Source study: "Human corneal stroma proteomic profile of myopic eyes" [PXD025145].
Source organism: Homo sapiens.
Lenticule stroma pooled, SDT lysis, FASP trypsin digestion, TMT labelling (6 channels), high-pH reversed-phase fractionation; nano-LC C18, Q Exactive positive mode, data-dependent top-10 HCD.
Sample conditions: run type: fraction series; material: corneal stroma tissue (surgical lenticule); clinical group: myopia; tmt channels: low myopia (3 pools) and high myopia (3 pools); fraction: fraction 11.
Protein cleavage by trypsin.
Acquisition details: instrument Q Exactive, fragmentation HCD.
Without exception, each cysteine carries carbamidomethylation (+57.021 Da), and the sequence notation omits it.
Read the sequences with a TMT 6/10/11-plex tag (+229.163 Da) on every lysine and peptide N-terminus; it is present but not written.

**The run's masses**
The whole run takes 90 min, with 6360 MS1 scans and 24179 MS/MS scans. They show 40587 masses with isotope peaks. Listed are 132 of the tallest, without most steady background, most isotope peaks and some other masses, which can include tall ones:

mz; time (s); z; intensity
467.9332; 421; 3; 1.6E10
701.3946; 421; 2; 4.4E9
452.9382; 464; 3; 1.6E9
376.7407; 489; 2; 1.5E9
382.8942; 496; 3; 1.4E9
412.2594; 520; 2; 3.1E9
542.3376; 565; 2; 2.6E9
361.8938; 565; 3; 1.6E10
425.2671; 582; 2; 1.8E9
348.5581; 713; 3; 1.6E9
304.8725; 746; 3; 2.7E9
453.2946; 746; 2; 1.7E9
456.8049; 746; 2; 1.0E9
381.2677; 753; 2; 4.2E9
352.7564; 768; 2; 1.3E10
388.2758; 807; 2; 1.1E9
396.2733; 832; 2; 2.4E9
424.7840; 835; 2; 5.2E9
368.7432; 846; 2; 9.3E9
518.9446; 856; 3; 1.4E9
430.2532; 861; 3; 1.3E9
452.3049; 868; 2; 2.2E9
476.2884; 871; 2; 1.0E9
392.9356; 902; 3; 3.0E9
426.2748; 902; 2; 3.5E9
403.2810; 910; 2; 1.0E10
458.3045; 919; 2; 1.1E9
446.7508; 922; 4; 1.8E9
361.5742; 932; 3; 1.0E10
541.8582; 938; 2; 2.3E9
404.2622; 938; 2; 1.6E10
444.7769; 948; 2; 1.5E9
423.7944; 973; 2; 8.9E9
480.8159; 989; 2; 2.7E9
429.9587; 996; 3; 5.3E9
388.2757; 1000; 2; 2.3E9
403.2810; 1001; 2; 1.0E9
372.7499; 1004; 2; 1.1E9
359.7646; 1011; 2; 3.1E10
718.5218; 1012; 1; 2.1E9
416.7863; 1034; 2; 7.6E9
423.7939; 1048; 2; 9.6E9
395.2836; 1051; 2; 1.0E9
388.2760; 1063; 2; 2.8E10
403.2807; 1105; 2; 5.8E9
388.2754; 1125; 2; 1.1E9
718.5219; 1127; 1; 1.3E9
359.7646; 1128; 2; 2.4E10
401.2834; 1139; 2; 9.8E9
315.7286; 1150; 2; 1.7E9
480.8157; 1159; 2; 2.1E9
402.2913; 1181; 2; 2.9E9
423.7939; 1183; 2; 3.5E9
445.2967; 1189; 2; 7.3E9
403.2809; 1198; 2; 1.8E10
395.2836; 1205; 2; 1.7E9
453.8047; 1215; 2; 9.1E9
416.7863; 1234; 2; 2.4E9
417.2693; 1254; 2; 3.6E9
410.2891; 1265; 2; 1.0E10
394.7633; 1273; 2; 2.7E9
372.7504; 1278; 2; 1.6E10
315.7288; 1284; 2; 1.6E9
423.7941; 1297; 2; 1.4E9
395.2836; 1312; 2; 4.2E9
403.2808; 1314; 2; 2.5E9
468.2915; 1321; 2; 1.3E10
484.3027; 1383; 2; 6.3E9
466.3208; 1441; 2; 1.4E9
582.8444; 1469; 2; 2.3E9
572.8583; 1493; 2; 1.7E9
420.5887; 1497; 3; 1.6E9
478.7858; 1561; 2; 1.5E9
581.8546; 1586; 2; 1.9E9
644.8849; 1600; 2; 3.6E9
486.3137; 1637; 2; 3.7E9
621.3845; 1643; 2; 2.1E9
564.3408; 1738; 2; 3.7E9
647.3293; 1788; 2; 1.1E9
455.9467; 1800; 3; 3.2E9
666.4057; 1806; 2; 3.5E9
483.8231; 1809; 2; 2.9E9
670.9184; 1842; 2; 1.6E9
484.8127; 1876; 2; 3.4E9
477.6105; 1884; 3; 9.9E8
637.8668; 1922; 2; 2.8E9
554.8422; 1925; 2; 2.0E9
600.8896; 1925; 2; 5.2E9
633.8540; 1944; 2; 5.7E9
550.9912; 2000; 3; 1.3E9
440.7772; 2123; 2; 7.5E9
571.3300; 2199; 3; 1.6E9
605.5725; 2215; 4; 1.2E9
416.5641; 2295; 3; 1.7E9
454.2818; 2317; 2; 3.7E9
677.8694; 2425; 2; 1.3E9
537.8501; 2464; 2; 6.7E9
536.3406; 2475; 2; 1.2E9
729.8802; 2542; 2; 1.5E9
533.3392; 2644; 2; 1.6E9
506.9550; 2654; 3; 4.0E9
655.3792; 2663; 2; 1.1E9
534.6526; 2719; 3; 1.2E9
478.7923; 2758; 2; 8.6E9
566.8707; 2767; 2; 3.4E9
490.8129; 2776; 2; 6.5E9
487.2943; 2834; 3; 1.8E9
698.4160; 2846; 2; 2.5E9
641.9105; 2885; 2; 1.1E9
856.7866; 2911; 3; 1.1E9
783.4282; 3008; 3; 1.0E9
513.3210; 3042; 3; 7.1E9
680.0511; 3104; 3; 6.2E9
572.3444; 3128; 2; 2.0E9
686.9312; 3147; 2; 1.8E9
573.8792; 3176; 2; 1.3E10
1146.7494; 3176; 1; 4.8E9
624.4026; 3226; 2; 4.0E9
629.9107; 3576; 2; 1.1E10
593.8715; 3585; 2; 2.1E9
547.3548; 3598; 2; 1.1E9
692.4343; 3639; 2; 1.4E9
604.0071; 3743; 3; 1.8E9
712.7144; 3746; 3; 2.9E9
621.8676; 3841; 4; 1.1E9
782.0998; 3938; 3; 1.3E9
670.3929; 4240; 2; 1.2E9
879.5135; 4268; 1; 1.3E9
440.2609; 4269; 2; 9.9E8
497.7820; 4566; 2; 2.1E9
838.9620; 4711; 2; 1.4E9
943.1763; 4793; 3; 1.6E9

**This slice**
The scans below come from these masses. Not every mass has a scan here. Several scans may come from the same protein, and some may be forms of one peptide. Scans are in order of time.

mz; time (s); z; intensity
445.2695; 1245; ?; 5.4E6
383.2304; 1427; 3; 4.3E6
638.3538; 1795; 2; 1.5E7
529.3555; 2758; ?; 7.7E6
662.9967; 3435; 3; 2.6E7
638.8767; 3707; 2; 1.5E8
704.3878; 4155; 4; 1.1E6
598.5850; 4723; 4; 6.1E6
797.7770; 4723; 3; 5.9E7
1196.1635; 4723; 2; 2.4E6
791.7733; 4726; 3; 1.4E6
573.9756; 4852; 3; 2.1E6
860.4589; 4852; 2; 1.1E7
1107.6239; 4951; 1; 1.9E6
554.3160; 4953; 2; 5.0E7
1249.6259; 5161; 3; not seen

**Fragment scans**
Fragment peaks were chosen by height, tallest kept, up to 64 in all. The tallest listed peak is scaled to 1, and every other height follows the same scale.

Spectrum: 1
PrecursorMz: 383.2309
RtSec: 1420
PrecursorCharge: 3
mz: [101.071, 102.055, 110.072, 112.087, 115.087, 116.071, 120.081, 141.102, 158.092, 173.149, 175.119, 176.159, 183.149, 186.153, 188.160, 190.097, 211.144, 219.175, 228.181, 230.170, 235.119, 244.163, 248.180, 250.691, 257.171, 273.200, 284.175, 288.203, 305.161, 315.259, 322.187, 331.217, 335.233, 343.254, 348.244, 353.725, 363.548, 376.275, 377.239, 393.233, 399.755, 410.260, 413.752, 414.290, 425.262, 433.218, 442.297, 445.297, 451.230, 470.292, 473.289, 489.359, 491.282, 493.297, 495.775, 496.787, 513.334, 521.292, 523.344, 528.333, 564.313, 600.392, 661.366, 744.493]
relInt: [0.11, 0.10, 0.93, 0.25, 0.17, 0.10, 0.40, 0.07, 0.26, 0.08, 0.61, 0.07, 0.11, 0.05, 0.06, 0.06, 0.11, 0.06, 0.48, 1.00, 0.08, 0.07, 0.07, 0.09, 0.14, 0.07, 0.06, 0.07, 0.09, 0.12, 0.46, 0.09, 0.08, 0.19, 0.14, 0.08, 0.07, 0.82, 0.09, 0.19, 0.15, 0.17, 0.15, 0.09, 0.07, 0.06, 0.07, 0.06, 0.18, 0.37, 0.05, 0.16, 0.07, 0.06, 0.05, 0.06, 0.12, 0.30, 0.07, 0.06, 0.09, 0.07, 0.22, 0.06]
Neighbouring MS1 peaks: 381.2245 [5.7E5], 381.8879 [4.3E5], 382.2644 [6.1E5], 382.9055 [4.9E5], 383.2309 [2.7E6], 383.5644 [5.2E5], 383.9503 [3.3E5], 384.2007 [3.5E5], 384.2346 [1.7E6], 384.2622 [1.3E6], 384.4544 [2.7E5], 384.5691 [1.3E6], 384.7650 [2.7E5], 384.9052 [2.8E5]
ID: TRPLQ(+0.98)FR (very high, 99%)
From: Aldehyde dehydrogenase, dimeric NADP-preferring (ALDH3A1, P30838)
Assignments: 112.087 = Imm-R-NH3, 120.081 = Imm-F, 158.092 = y1-NH3, 175.119 = y1, 230.170 = tag ion, 244.163 = b2(2+), 284.175 = b3-NH3(2+), 305.161 = y2-NH3, 322.187 = y2, 331.217 = b1, 413.752 = b5(2+), 433.218 = y3-H2O, 451.230 = y3, 470.292 = b2-NH3, 564.313 = y4, 661.366 = y5

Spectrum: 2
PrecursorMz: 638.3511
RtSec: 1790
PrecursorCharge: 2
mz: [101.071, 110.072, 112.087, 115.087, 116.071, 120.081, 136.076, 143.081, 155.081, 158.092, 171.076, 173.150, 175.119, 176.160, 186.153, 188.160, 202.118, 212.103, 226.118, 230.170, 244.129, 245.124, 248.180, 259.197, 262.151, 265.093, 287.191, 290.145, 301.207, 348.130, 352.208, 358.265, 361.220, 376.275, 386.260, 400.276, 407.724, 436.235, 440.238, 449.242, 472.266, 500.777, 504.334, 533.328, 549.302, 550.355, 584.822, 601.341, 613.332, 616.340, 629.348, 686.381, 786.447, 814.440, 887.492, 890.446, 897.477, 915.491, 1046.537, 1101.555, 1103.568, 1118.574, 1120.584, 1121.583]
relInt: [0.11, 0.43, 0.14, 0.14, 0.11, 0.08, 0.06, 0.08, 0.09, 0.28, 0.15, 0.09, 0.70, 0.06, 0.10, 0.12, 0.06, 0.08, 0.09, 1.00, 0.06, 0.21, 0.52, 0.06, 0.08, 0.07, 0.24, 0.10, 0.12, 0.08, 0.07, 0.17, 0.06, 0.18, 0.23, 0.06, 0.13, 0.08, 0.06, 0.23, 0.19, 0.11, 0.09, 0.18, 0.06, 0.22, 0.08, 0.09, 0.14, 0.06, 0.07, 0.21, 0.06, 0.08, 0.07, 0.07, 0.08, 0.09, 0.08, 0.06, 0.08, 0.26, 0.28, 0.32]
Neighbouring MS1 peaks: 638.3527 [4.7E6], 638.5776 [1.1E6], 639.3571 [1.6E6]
ID: GVFH(+15.99)QTVSR (high, 90%)
From: Collagen alpha-1(VI) chain (COL6A1, P12109)
Assignments: 101.071 = Imm-Q, 110.072 = Imm-H, 112.087 = Imm-R-NH3, 120.081 = Imm-F, 158.092 = y1-NH3, 175.119 = y1, 230.170 = tag ion, 245.124 = y2-NH3, 259.197 = a1, 262.151 = y2, 287.191 = b1, 358.265 = a2, 361.220 = y3, 386.260 = b2, 407.724 = b5(2+), 449.242 = b6-H2O(2+), 533.328 = b3, 629.348 = precursor-H2O(2+), 686.381 = b4, 786.447 = a5, 814.440 = b5, 887.492 = a6, 890.446 = y7, 897.477 = b6-H2O, 915.491 = b6

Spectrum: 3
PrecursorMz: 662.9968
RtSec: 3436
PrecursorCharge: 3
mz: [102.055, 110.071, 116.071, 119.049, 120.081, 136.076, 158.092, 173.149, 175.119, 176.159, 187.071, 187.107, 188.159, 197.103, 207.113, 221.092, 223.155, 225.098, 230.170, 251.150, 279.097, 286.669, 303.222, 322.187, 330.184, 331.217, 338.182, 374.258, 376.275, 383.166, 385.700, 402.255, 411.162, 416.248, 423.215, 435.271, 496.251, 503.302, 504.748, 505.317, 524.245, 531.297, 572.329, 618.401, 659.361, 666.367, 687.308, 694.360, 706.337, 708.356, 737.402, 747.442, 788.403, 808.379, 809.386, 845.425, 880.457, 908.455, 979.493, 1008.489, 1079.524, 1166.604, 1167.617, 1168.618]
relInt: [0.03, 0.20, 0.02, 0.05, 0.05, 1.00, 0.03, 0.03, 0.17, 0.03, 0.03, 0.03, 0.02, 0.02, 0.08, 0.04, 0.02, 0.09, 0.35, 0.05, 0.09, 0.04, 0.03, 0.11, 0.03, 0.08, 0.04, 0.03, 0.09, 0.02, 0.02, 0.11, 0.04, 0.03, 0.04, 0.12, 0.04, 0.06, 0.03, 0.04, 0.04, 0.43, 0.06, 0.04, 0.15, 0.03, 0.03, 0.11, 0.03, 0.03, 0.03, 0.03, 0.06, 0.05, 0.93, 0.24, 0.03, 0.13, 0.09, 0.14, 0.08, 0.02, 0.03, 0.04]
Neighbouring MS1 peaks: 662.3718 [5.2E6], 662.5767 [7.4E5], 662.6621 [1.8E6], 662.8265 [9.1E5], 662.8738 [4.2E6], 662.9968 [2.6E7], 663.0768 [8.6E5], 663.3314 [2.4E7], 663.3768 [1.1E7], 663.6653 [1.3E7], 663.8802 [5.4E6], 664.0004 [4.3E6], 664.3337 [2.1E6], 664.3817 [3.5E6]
ID: TAEYDVAYGESHLFR (very high, 99%)
From: Collagen alpha-1(VI) chain (COL6A1, P12109)
Assignments: 102.055 = Imm-E, 110.071 = Imm-H, 120.081 = Imm-F, 136.076 = Imm-Y, 158.092 = y1-NH3, 175.119 = y1, 187.071 = internal GE, 197.103 = internal SH-CO, 221.092 = internal YG, 223.155 = internal HL-CO, 225.098 = internal SH, 230.170 = tag ion, 251.150 = internal HL, 279.097 = internal YD, 286.669 = y4(2+), 303.222 = a1, 322.187 = y2, 330.184 = y5(2+), 331.217 = b1, 338.182 = internal SHL, 374.258 = a2, 385.700 = y6-H2O(2+), 402.255 = b2, 411.162 = internal GESH, 423.215 = y7(2+), 435.271 = y3, 503.302 = a3, 504.748 = y8(2+), 531.297 = b3, 572.329 = y4, 659.361 = y5, 666.367 = a4, 694.360 = b4, 788.403 = y6, 809.386 = b5, 845.425 = y7, 880.457 = a6, 908.455 = b6, 979.493 = b7, 1008.489 = y8, 1079.524 = y9

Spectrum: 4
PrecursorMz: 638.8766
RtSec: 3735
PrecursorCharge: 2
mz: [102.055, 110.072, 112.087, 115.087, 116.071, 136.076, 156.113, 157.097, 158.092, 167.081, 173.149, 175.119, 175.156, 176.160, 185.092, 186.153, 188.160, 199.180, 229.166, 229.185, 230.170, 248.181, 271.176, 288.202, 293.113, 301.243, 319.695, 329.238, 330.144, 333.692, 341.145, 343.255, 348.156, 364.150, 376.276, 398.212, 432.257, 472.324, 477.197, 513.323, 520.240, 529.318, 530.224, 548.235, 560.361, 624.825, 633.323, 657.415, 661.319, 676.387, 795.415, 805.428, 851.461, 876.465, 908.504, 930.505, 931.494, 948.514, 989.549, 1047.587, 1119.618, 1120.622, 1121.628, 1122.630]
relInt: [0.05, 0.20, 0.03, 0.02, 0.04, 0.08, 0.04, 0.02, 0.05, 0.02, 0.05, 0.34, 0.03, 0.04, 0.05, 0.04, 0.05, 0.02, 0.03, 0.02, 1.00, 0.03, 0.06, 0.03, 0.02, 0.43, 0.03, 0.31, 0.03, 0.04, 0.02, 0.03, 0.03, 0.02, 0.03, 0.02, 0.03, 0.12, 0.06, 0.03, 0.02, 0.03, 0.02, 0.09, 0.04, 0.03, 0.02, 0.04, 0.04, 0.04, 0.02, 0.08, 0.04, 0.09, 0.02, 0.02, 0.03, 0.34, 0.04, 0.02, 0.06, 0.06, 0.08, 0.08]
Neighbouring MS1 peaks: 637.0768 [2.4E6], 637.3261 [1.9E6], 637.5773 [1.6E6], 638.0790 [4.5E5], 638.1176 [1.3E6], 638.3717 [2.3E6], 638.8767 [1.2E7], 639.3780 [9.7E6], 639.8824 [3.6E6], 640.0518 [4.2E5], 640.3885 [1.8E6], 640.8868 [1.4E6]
ID: VPSYQ(+0.98)ALLR (very high, 99%)
From: Collagen alpha-1(VI) chain (COL6A1, P12109)
Assignments: 112.087 = Imm-R-NH3, 136.076 = Imm-Y, 157.097 = internal PS-CO, 158.092 = y1-NH3, 167.081 = internal PS-H2O, 175.119 = y1, 185.092 = internal PS, 230.170 = tag ion, 271.176 = y2-NH3, 288.202 = y2, 293.113 = internal YQ(+0.98), 301.243 = a1, 329.238 = b1, 330.144 = internal PSY-H2O, 348.156 = internal PSY, 364.150 = internal YQ(+0.98)A, 472.324 = y4, 477.197 = internal PSYQ(+0.98), 513.323 = b3, 548.235 = internal PSYQ(+0.98)A, 661.319 = internal PSYQ(+0.98)AL, 676.387 = b4, 805.428 = b5, 851.461 = y7, 876.465 = b6, 930.505 = y8-H2O, 931.494 = y8-NH3, 948.514 = y8, 989.549 = b7

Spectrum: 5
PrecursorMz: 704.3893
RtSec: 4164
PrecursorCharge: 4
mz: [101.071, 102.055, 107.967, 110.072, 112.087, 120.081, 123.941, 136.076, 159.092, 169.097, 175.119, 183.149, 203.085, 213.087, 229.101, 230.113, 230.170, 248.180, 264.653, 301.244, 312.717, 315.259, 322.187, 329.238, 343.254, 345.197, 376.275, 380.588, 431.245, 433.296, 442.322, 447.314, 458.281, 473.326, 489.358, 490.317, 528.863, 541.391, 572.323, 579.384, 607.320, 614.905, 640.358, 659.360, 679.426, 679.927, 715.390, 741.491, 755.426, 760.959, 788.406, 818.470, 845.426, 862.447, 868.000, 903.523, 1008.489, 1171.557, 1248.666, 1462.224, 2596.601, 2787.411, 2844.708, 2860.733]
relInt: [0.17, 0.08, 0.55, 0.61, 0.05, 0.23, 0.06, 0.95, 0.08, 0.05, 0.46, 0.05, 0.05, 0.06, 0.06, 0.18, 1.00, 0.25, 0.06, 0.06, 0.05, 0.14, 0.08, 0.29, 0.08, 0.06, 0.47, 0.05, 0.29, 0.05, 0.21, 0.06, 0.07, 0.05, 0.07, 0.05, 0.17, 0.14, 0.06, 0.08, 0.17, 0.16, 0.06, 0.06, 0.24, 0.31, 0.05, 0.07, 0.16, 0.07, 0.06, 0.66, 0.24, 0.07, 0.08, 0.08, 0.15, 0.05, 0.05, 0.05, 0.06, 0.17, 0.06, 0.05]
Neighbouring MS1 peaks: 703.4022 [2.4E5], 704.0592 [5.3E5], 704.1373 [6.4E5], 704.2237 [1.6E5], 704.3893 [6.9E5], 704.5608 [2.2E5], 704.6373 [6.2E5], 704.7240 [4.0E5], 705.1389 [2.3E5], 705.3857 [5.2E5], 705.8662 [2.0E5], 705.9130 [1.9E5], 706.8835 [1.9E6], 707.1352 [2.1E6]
ID: VLVTGKTAEYDVAYGESHLFR as its M+1 isotope (very high, 99%)
From: Collagen alpha-1(VI) chain (COL6A1, P12109)
Assignments: 102.055 = Imm-E, 110.072 = Imm-H, 112.087 = Imm-R-NH3, 120.081 = Imm-F, 136.076 = Imm-Y, 175.119 = y1, 230.170 = tag ion, 301.244 = a1, 322.187 = y2, 329.238 = b1, 442.322 = b2, 528.863 = b6(2+), 541.391 = b3, 579.384 = b7(2+), 614.905 = b8(2+), 659.360 = y5, 679.426 = b9(2+), 679.927 = b9(2+) M+1, 760.959 = b10(2+), 788.406 = y6, 818.470 = b11(2+), 845.426 = y7, 868.000 = b12(2+), 903.523 = b13(2+), 1008.489 = y8

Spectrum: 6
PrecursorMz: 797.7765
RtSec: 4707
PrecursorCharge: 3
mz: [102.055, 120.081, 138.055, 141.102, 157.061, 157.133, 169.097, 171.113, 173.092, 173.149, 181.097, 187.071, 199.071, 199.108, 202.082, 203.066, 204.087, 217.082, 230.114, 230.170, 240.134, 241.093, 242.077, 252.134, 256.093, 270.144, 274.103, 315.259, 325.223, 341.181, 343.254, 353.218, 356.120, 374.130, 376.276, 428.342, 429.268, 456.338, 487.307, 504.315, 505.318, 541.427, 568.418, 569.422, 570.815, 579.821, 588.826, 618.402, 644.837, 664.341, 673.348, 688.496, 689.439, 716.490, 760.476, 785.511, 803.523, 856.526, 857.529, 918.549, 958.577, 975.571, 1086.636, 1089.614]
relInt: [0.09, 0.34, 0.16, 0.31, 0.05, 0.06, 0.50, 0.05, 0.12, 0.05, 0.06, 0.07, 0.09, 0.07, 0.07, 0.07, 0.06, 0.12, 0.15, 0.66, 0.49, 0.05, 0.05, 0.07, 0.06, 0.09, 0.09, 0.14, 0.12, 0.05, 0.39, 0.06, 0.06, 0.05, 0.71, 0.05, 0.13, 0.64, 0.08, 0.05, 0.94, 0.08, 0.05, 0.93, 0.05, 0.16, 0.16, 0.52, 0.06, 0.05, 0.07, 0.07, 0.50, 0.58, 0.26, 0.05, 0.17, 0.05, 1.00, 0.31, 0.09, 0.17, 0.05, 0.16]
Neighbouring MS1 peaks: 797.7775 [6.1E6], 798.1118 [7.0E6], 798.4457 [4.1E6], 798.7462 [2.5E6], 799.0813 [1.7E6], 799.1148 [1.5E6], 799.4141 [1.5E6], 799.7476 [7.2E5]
ID: LLLFSDGNSQ(+0.98)GATPAAIEK (high, 90%); LLLFSDGNSQGATPAAIEK as its M+1 isotope (very low, 5%)
The extra dalton could be deamidation or an isotope peak.
From: Collagen alpha-1(VI) chain (COL6A1, P12109)
Assignments, taking the likeliest candidate: 102.055 = Imm-E, 120.081 = Imm-F, 141.102 = internal PA-CO, 169.097 = internal PA, 171.113 = internal TP-CO, 173.092 = internal AT, 181.097 = internal TP-H2O, 187.071 = internal Q(+0.98)G, 199.071 = internal SQ(+0.98)-H2O, 199.108 = internal TP, 202.082 = internal NS, 203.066 = internal SD, 217.082 = internal SQ(+0.98), 230.114 = internal GAT, 230.170 = tag ion, 240.134 = internal PAA, 252.134 = internal ATP-H2O, 256.093 = internal SQ(+0.98)G-H2O, 270.144 = internal ATP, 274.103 = internal SQ(+0.98)G, 315.259 = a1, 341.181 = internal ATPA, 343.254 = b1, 353.218 = internal PAAI, 374.130 = internal SDGN, 376.276 = y1, 428.342 = a2, 429.268 = y6(2+), 456.338 = b2, 487.307 = y2-H2O, 505.318 = y2, 541.427 = a3, 569.422 = b3, 618.402 = y3, 688.496 = a4, 689.439 = y4, 716.490 = b4, 760.476 = y5, 785.511 = b5-H2O, 803.523 = b5, 857.529 = y6, 918.549 = b6, 958.577 = y7, 975.571 = b7, 1086.636 = y9, 1089.614 = b8

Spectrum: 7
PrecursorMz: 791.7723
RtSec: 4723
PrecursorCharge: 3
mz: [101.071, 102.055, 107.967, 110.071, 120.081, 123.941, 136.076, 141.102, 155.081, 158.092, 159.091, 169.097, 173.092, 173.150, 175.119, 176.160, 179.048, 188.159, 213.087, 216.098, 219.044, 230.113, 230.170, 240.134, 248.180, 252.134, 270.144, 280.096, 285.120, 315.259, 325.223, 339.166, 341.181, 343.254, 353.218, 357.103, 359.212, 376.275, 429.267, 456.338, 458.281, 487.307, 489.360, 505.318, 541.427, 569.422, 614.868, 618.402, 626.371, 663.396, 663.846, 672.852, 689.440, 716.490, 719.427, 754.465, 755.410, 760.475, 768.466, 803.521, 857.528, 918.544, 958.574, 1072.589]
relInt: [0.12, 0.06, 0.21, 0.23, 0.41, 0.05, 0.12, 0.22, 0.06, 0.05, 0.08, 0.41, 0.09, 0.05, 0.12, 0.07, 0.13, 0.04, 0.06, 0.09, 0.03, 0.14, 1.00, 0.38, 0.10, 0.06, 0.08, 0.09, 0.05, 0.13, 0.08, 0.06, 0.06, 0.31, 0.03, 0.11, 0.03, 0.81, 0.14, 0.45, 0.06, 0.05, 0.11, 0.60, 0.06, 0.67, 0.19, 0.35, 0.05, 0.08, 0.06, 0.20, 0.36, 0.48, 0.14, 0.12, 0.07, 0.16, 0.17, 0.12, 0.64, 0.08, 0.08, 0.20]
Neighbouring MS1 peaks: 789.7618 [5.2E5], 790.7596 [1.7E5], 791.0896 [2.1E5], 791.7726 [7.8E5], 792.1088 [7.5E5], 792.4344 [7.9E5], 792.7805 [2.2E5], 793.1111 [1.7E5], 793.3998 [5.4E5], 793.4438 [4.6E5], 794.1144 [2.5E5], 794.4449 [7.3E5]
Against scan 6, this peptide measures about 18.01 Da lighter. Shared peaks include that scan's y1, y2, y3, y4, y5, y6, y6(2+) and y7.
ID: LLLFSDGN(-17.03)SQGATPAAIEK (moderate, 70%); anything else (very low, 30%)
From: Collagen alpha-1(VI) chain (COL6A1, P12109), if the peptide is right
Assignments: 101.071 = Imm-Q, 102.055 = Imm-E, 120.081 = Imm-F, 141.102 = internal PA-CO, 155.081 = internal AT-H2O, 169.097 = internal PA, 173.092 = internal AT, 216.098 = internal SQ, 230.113 = internal GAT, 230.170 = tag ion, 240.134 = internal PAA, 252.134 = internal ATP-H2O, 270.144 = internal ATP, 315.259 = a1, 341.181 = internal ATPA, 343.254 = b1, 353.218 = internal PAAI, 357.103 = internal SDGN(-17.03), 376.275 = y1, 429.267 = y6(2+), 456.338 = b2, 487.307 = y2-H2O, 505.318 = y2, 541.427 = a3, 569.422 = b3, 618.402 = y3, 689.440 = y4, 716.490 = b4, 760.475 = y5, 803.521 = b5, 857.528 = y6, 918.544 = b6, 958.574 = y7, 1072.589 = b8

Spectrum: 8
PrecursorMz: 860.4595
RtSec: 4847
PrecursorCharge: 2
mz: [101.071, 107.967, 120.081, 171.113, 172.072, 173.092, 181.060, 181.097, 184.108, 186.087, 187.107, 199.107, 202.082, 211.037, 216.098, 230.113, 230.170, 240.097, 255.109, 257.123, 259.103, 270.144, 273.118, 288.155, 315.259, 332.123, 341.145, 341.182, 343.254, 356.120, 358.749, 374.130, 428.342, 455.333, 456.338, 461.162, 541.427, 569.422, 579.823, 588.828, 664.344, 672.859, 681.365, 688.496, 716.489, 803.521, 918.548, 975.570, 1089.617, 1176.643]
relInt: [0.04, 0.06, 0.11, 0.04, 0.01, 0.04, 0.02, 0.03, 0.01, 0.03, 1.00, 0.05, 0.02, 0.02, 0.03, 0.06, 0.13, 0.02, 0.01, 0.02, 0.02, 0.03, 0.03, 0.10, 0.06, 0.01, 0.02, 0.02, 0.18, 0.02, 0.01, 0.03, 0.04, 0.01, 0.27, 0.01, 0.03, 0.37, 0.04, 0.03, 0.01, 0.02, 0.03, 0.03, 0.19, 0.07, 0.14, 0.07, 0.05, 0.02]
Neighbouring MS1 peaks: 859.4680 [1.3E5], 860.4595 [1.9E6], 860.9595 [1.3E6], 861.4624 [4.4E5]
Compared with scan 6, this peptide measures about 671.40 Da lighter. Shared peaks include that scan's b1, b2, b3, b4, b5, b6, b7 and b8.
ID: LLLFSDGNSQGATPA (very high, 99%)
From: Collagen alpha-1(VI) chain (COL6A1, P12109)
Assignments: 101.071 = Imm-Q, 120.081 = Imm-F, 171.113 = internal TP-CO, 172.072 = internal GN, 173.092 = internal AT, 181.097 = internal TP-H2O, 186.087 = internal QG, 187.107 = y2, 199.107 = internal TP, 202.082 = internal NS, 216.098 = internal SQ, 230.113 = internal GAT, 230.170 = tag ion, 255.109 = internal SQG-H2O, 257.123 = internal QGA, 259.103 = internal GNS, 270.144 = y3-H2O, 273.118 = internal SQG, 288.155 = y3, 315.259 = a1, 341.182 = y4-H2O, 343.254 = b1, 374.130 = internal SDGN, 428.342 = a2, 456.338 = b2, 541.427 = a3, 569.422 = b3, 688.496 = a4, 716.489 = b4, 803.521 = b5, 918.548 = b6, 975.570 = b7, 1089.617 = b8, 1176.643 = b9

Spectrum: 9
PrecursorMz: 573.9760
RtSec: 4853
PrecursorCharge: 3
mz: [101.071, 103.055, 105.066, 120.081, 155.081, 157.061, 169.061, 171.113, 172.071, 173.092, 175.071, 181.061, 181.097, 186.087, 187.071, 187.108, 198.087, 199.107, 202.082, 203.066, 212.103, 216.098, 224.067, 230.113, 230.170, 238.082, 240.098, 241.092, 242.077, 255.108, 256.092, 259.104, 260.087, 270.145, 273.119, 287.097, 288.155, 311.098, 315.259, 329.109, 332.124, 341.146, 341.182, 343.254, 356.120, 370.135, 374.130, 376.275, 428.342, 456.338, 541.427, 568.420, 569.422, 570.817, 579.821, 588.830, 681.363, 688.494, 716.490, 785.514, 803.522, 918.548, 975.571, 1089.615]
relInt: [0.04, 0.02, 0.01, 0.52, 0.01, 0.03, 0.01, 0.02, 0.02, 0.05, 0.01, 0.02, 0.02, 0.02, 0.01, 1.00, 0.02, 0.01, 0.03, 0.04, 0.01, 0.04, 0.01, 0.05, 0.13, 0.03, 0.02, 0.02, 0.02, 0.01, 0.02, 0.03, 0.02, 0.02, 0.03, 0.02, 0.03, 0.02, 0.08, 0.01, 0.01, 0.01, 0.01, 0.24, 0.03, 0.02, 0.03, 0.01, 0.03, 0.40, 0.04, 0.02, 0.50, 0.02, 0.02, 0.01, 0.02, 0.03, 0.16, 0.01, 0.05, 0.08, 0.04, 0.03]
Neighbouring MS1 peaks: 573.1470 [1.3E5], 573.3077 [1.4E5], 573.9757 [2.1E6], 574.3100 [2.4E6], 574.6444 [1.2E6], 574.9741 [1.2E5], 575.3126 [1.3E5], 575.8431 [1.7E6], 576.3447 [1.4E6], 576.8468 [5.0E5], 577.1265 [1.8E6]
Same neutral mass as scan 8, at another charge and at about the same time. The peaks in common include that scan's b3, b4, b5, b6, b7, b8, y2 and y3.
ID: LLLFSDGNSQGATPA (very high, 99%)
From: Collagen alpha-1(VI) chain (COL6A1, P12109)
Assignments: 101.071 = Imm-Q, 120.081 = Imm-F, 155.081 = internal AT-H2O, 171.113 = internal TP-CO, 172.071 = internal GN, 173.092 = internal AT, 175.071 = internal SD-CO, 181.097 = internal TP-H2O, 186.087 = internal QG, 187.108 = y2, 198.087 = internal SQ-H2O, 199.107 = internal TP, 202.082 = internal NS, 203.066 = internal SD, 212.103 = internal GAT-H2O, 216.098 = internal SQ, 230.113 = internal GAT, 230.170 = tag ion, 241.092 = internal GNS-H2O, 242.077 = internal SDG-H2O, 255.108 = internal SQG-H2O, 259.104 = internal GNS, 260.087 = internal SDG, 270.145 = y3-H2O, 273.119 = internal SQG, 287.097 = internal DGN, 288.155 = y3, 315.259 = a1, 341.182 = y4-H2O, 343.254 = b1, 374.130 = internal SDGN, 428.342 = a2, 456.338 = b2, 541.427 = a3, 569.422 = b3, 688.494 = a4, 716.490 = b4, 785.514 = b5-H2O, 803.522 = b5, 918.548 = b6, 975.571 = b7, 1089.615 = b8

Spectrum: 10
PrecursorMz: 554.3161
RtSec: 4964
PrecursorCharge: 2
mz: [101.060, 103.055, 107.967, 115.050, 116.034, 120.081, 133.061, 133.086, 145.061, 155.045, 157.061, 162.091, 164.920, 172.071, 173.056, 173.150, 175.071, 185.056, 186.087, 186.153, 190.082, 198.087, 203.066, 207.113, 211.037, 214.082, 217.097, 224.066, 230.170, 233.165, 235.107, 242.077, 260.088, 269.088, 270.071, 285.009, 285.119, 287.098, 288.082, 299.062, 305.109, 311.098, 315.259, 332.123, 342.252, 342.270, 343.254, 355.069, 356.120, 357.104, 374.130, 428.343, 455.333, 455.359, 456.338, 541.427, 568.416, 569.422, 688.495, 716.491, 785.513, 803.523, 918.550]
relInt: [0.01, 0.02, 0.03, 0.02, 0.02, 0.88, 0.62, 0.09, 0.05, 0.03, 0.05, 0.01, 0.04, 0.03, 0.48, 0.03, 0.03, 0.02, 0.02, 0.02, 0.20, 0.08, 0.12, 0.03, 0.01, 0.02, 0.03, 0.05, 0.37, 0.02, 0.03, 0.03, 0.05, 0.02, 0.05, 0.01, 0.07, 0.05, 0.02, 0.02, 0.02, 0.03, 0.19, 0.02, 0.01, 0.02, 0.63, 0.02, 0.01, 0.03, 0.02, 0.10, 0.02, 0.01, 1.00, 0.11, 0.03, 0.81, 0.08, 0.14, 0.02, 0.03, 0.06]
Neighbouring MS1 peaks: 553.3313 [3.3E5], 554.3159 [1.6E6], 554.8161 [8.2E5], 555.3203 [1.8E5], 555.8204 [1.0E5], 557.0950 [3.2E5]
Relative to scan 8, the neutral mass is about 612.29 Da lighter. Shared peaks include that scan's b1, b2, b3, b4, b5 and b6.
ID: LLLFSDGN (very high, 99%)
From: Collagen alpha-1(VI) chain (COL6A1, P12109)
Assignments: 115.050 = y1-H2O, 116.034 = y1-NH3, 120.081 = Imm-F, 133.061 = y1, 172.071 = y2-H2O, 173.056 = y2-NH3, 175.071 = internal SD-CO, 185.056 = internal SD-H2O, 190.082 = y2, 203.066 = internal SD, 207.113 = internal FS-CO, 217.097 = internal FS-H2O, 230.170 = tag ion, 235.107 = internal FS, 242.077 = internal SDG-H2O, 260.088 = internal SDG, 287.098 = y3-H2O, 288.082 = y3-NH3, 305.109 = y3, 315.259 = a1, 343.254 = b1, 374.130 = y4-H2O, 428.343 = a2, 456.338 = b2, 541.427 = a3, 569.422 = b3, 688.495 = a4, 716.491 = b4, 785.513 = b5-H2O, 803.523 = b5, 918.550 = b6

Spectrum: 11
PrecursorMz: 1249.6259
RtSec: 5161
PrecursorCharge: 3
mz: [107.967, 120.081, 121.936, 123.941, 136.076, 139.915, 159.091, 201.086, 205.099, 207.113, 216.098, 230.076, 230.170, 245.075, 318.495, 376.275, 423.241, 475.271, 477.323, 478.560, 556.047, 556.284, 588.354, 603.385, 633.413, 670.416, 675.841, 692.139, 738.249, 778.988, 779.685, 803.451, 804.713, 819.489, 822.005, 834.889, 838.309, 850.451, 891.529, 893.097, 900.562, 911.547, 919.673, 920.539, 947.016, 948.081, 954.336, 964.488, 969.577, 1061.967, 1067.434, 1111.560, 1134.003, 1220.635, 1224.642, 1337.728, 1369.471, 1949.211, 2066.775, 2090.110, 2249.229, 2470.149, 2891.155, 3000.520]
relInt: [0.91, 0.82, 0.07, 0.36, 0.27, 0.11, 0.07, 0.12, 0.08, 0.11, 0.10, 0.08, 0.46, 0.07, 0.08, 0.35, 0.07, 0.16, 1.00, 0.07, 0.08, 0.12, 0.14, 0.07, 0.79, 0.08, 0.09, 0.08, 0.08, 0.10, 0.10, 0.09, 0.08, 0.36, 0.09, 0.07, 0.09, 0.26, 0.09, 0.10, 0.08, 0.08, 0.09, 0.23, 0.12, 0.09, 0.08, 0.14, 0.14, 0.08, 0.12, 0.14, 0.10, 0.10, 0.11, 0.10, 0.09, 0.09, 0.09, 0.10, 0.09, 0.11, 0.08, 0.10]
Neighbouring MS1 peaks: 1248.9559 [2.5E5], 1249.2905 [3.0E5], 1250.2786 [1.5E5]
ID: no reliable match

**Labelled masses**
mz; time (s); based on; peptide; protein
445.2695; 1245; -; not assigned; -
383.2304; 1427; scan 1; TRPLQ(+0.98)FR; ALDH3A1
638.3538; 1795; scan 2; GVFH(+15.99)QTVSR; COL6A1
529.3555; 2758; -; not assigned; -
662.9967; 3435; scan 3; TAEYDVAYGESHLFR; COL6A1
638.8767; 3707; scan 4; VPSYQ(+0.98)ALLR; COL6A1
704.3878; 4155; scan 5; VLVTGKTAEYDVAYGESHLFR as its M+1 isotope; COL6A1
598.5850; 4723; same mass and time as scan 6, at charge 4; LLLFSDGNSQ(+0.98)GATPAAIEK; COL6A1
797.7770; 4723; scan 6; LLLFSDGNSQ(+0.98)GATPAAIEK; COL6A1
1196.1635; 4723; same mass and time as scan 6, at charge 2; LLLFSDGNSQ(+0.98)GATPAAIEK; COL6A1
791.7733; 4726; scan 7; LLLFSDGN(-17.03)SQGATPAAIEK (uncertain); COL6A1, if the peptide is right
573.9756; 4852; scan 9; LLLFSDGNSQGATPA; COL6A1
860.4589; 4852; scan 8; LLLFSDGNSQGATPA; COL6A1
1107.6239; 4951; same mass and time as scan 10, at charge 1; LLLFSDGN; COL6A1
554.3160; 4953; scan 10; LLLFSDGN; COL6A1
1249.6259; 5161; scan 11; not assigned; -

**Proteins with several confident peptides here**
- Scans 2, 3, 4, 5, 6, 8, 9 and 10: 7 peptides of Collagen alpha-1(VI) chain (COL6A1, P12109). These scans cover residues 939-957 and 985-1023 of its 1028 residues. Scan 7 may belong here too.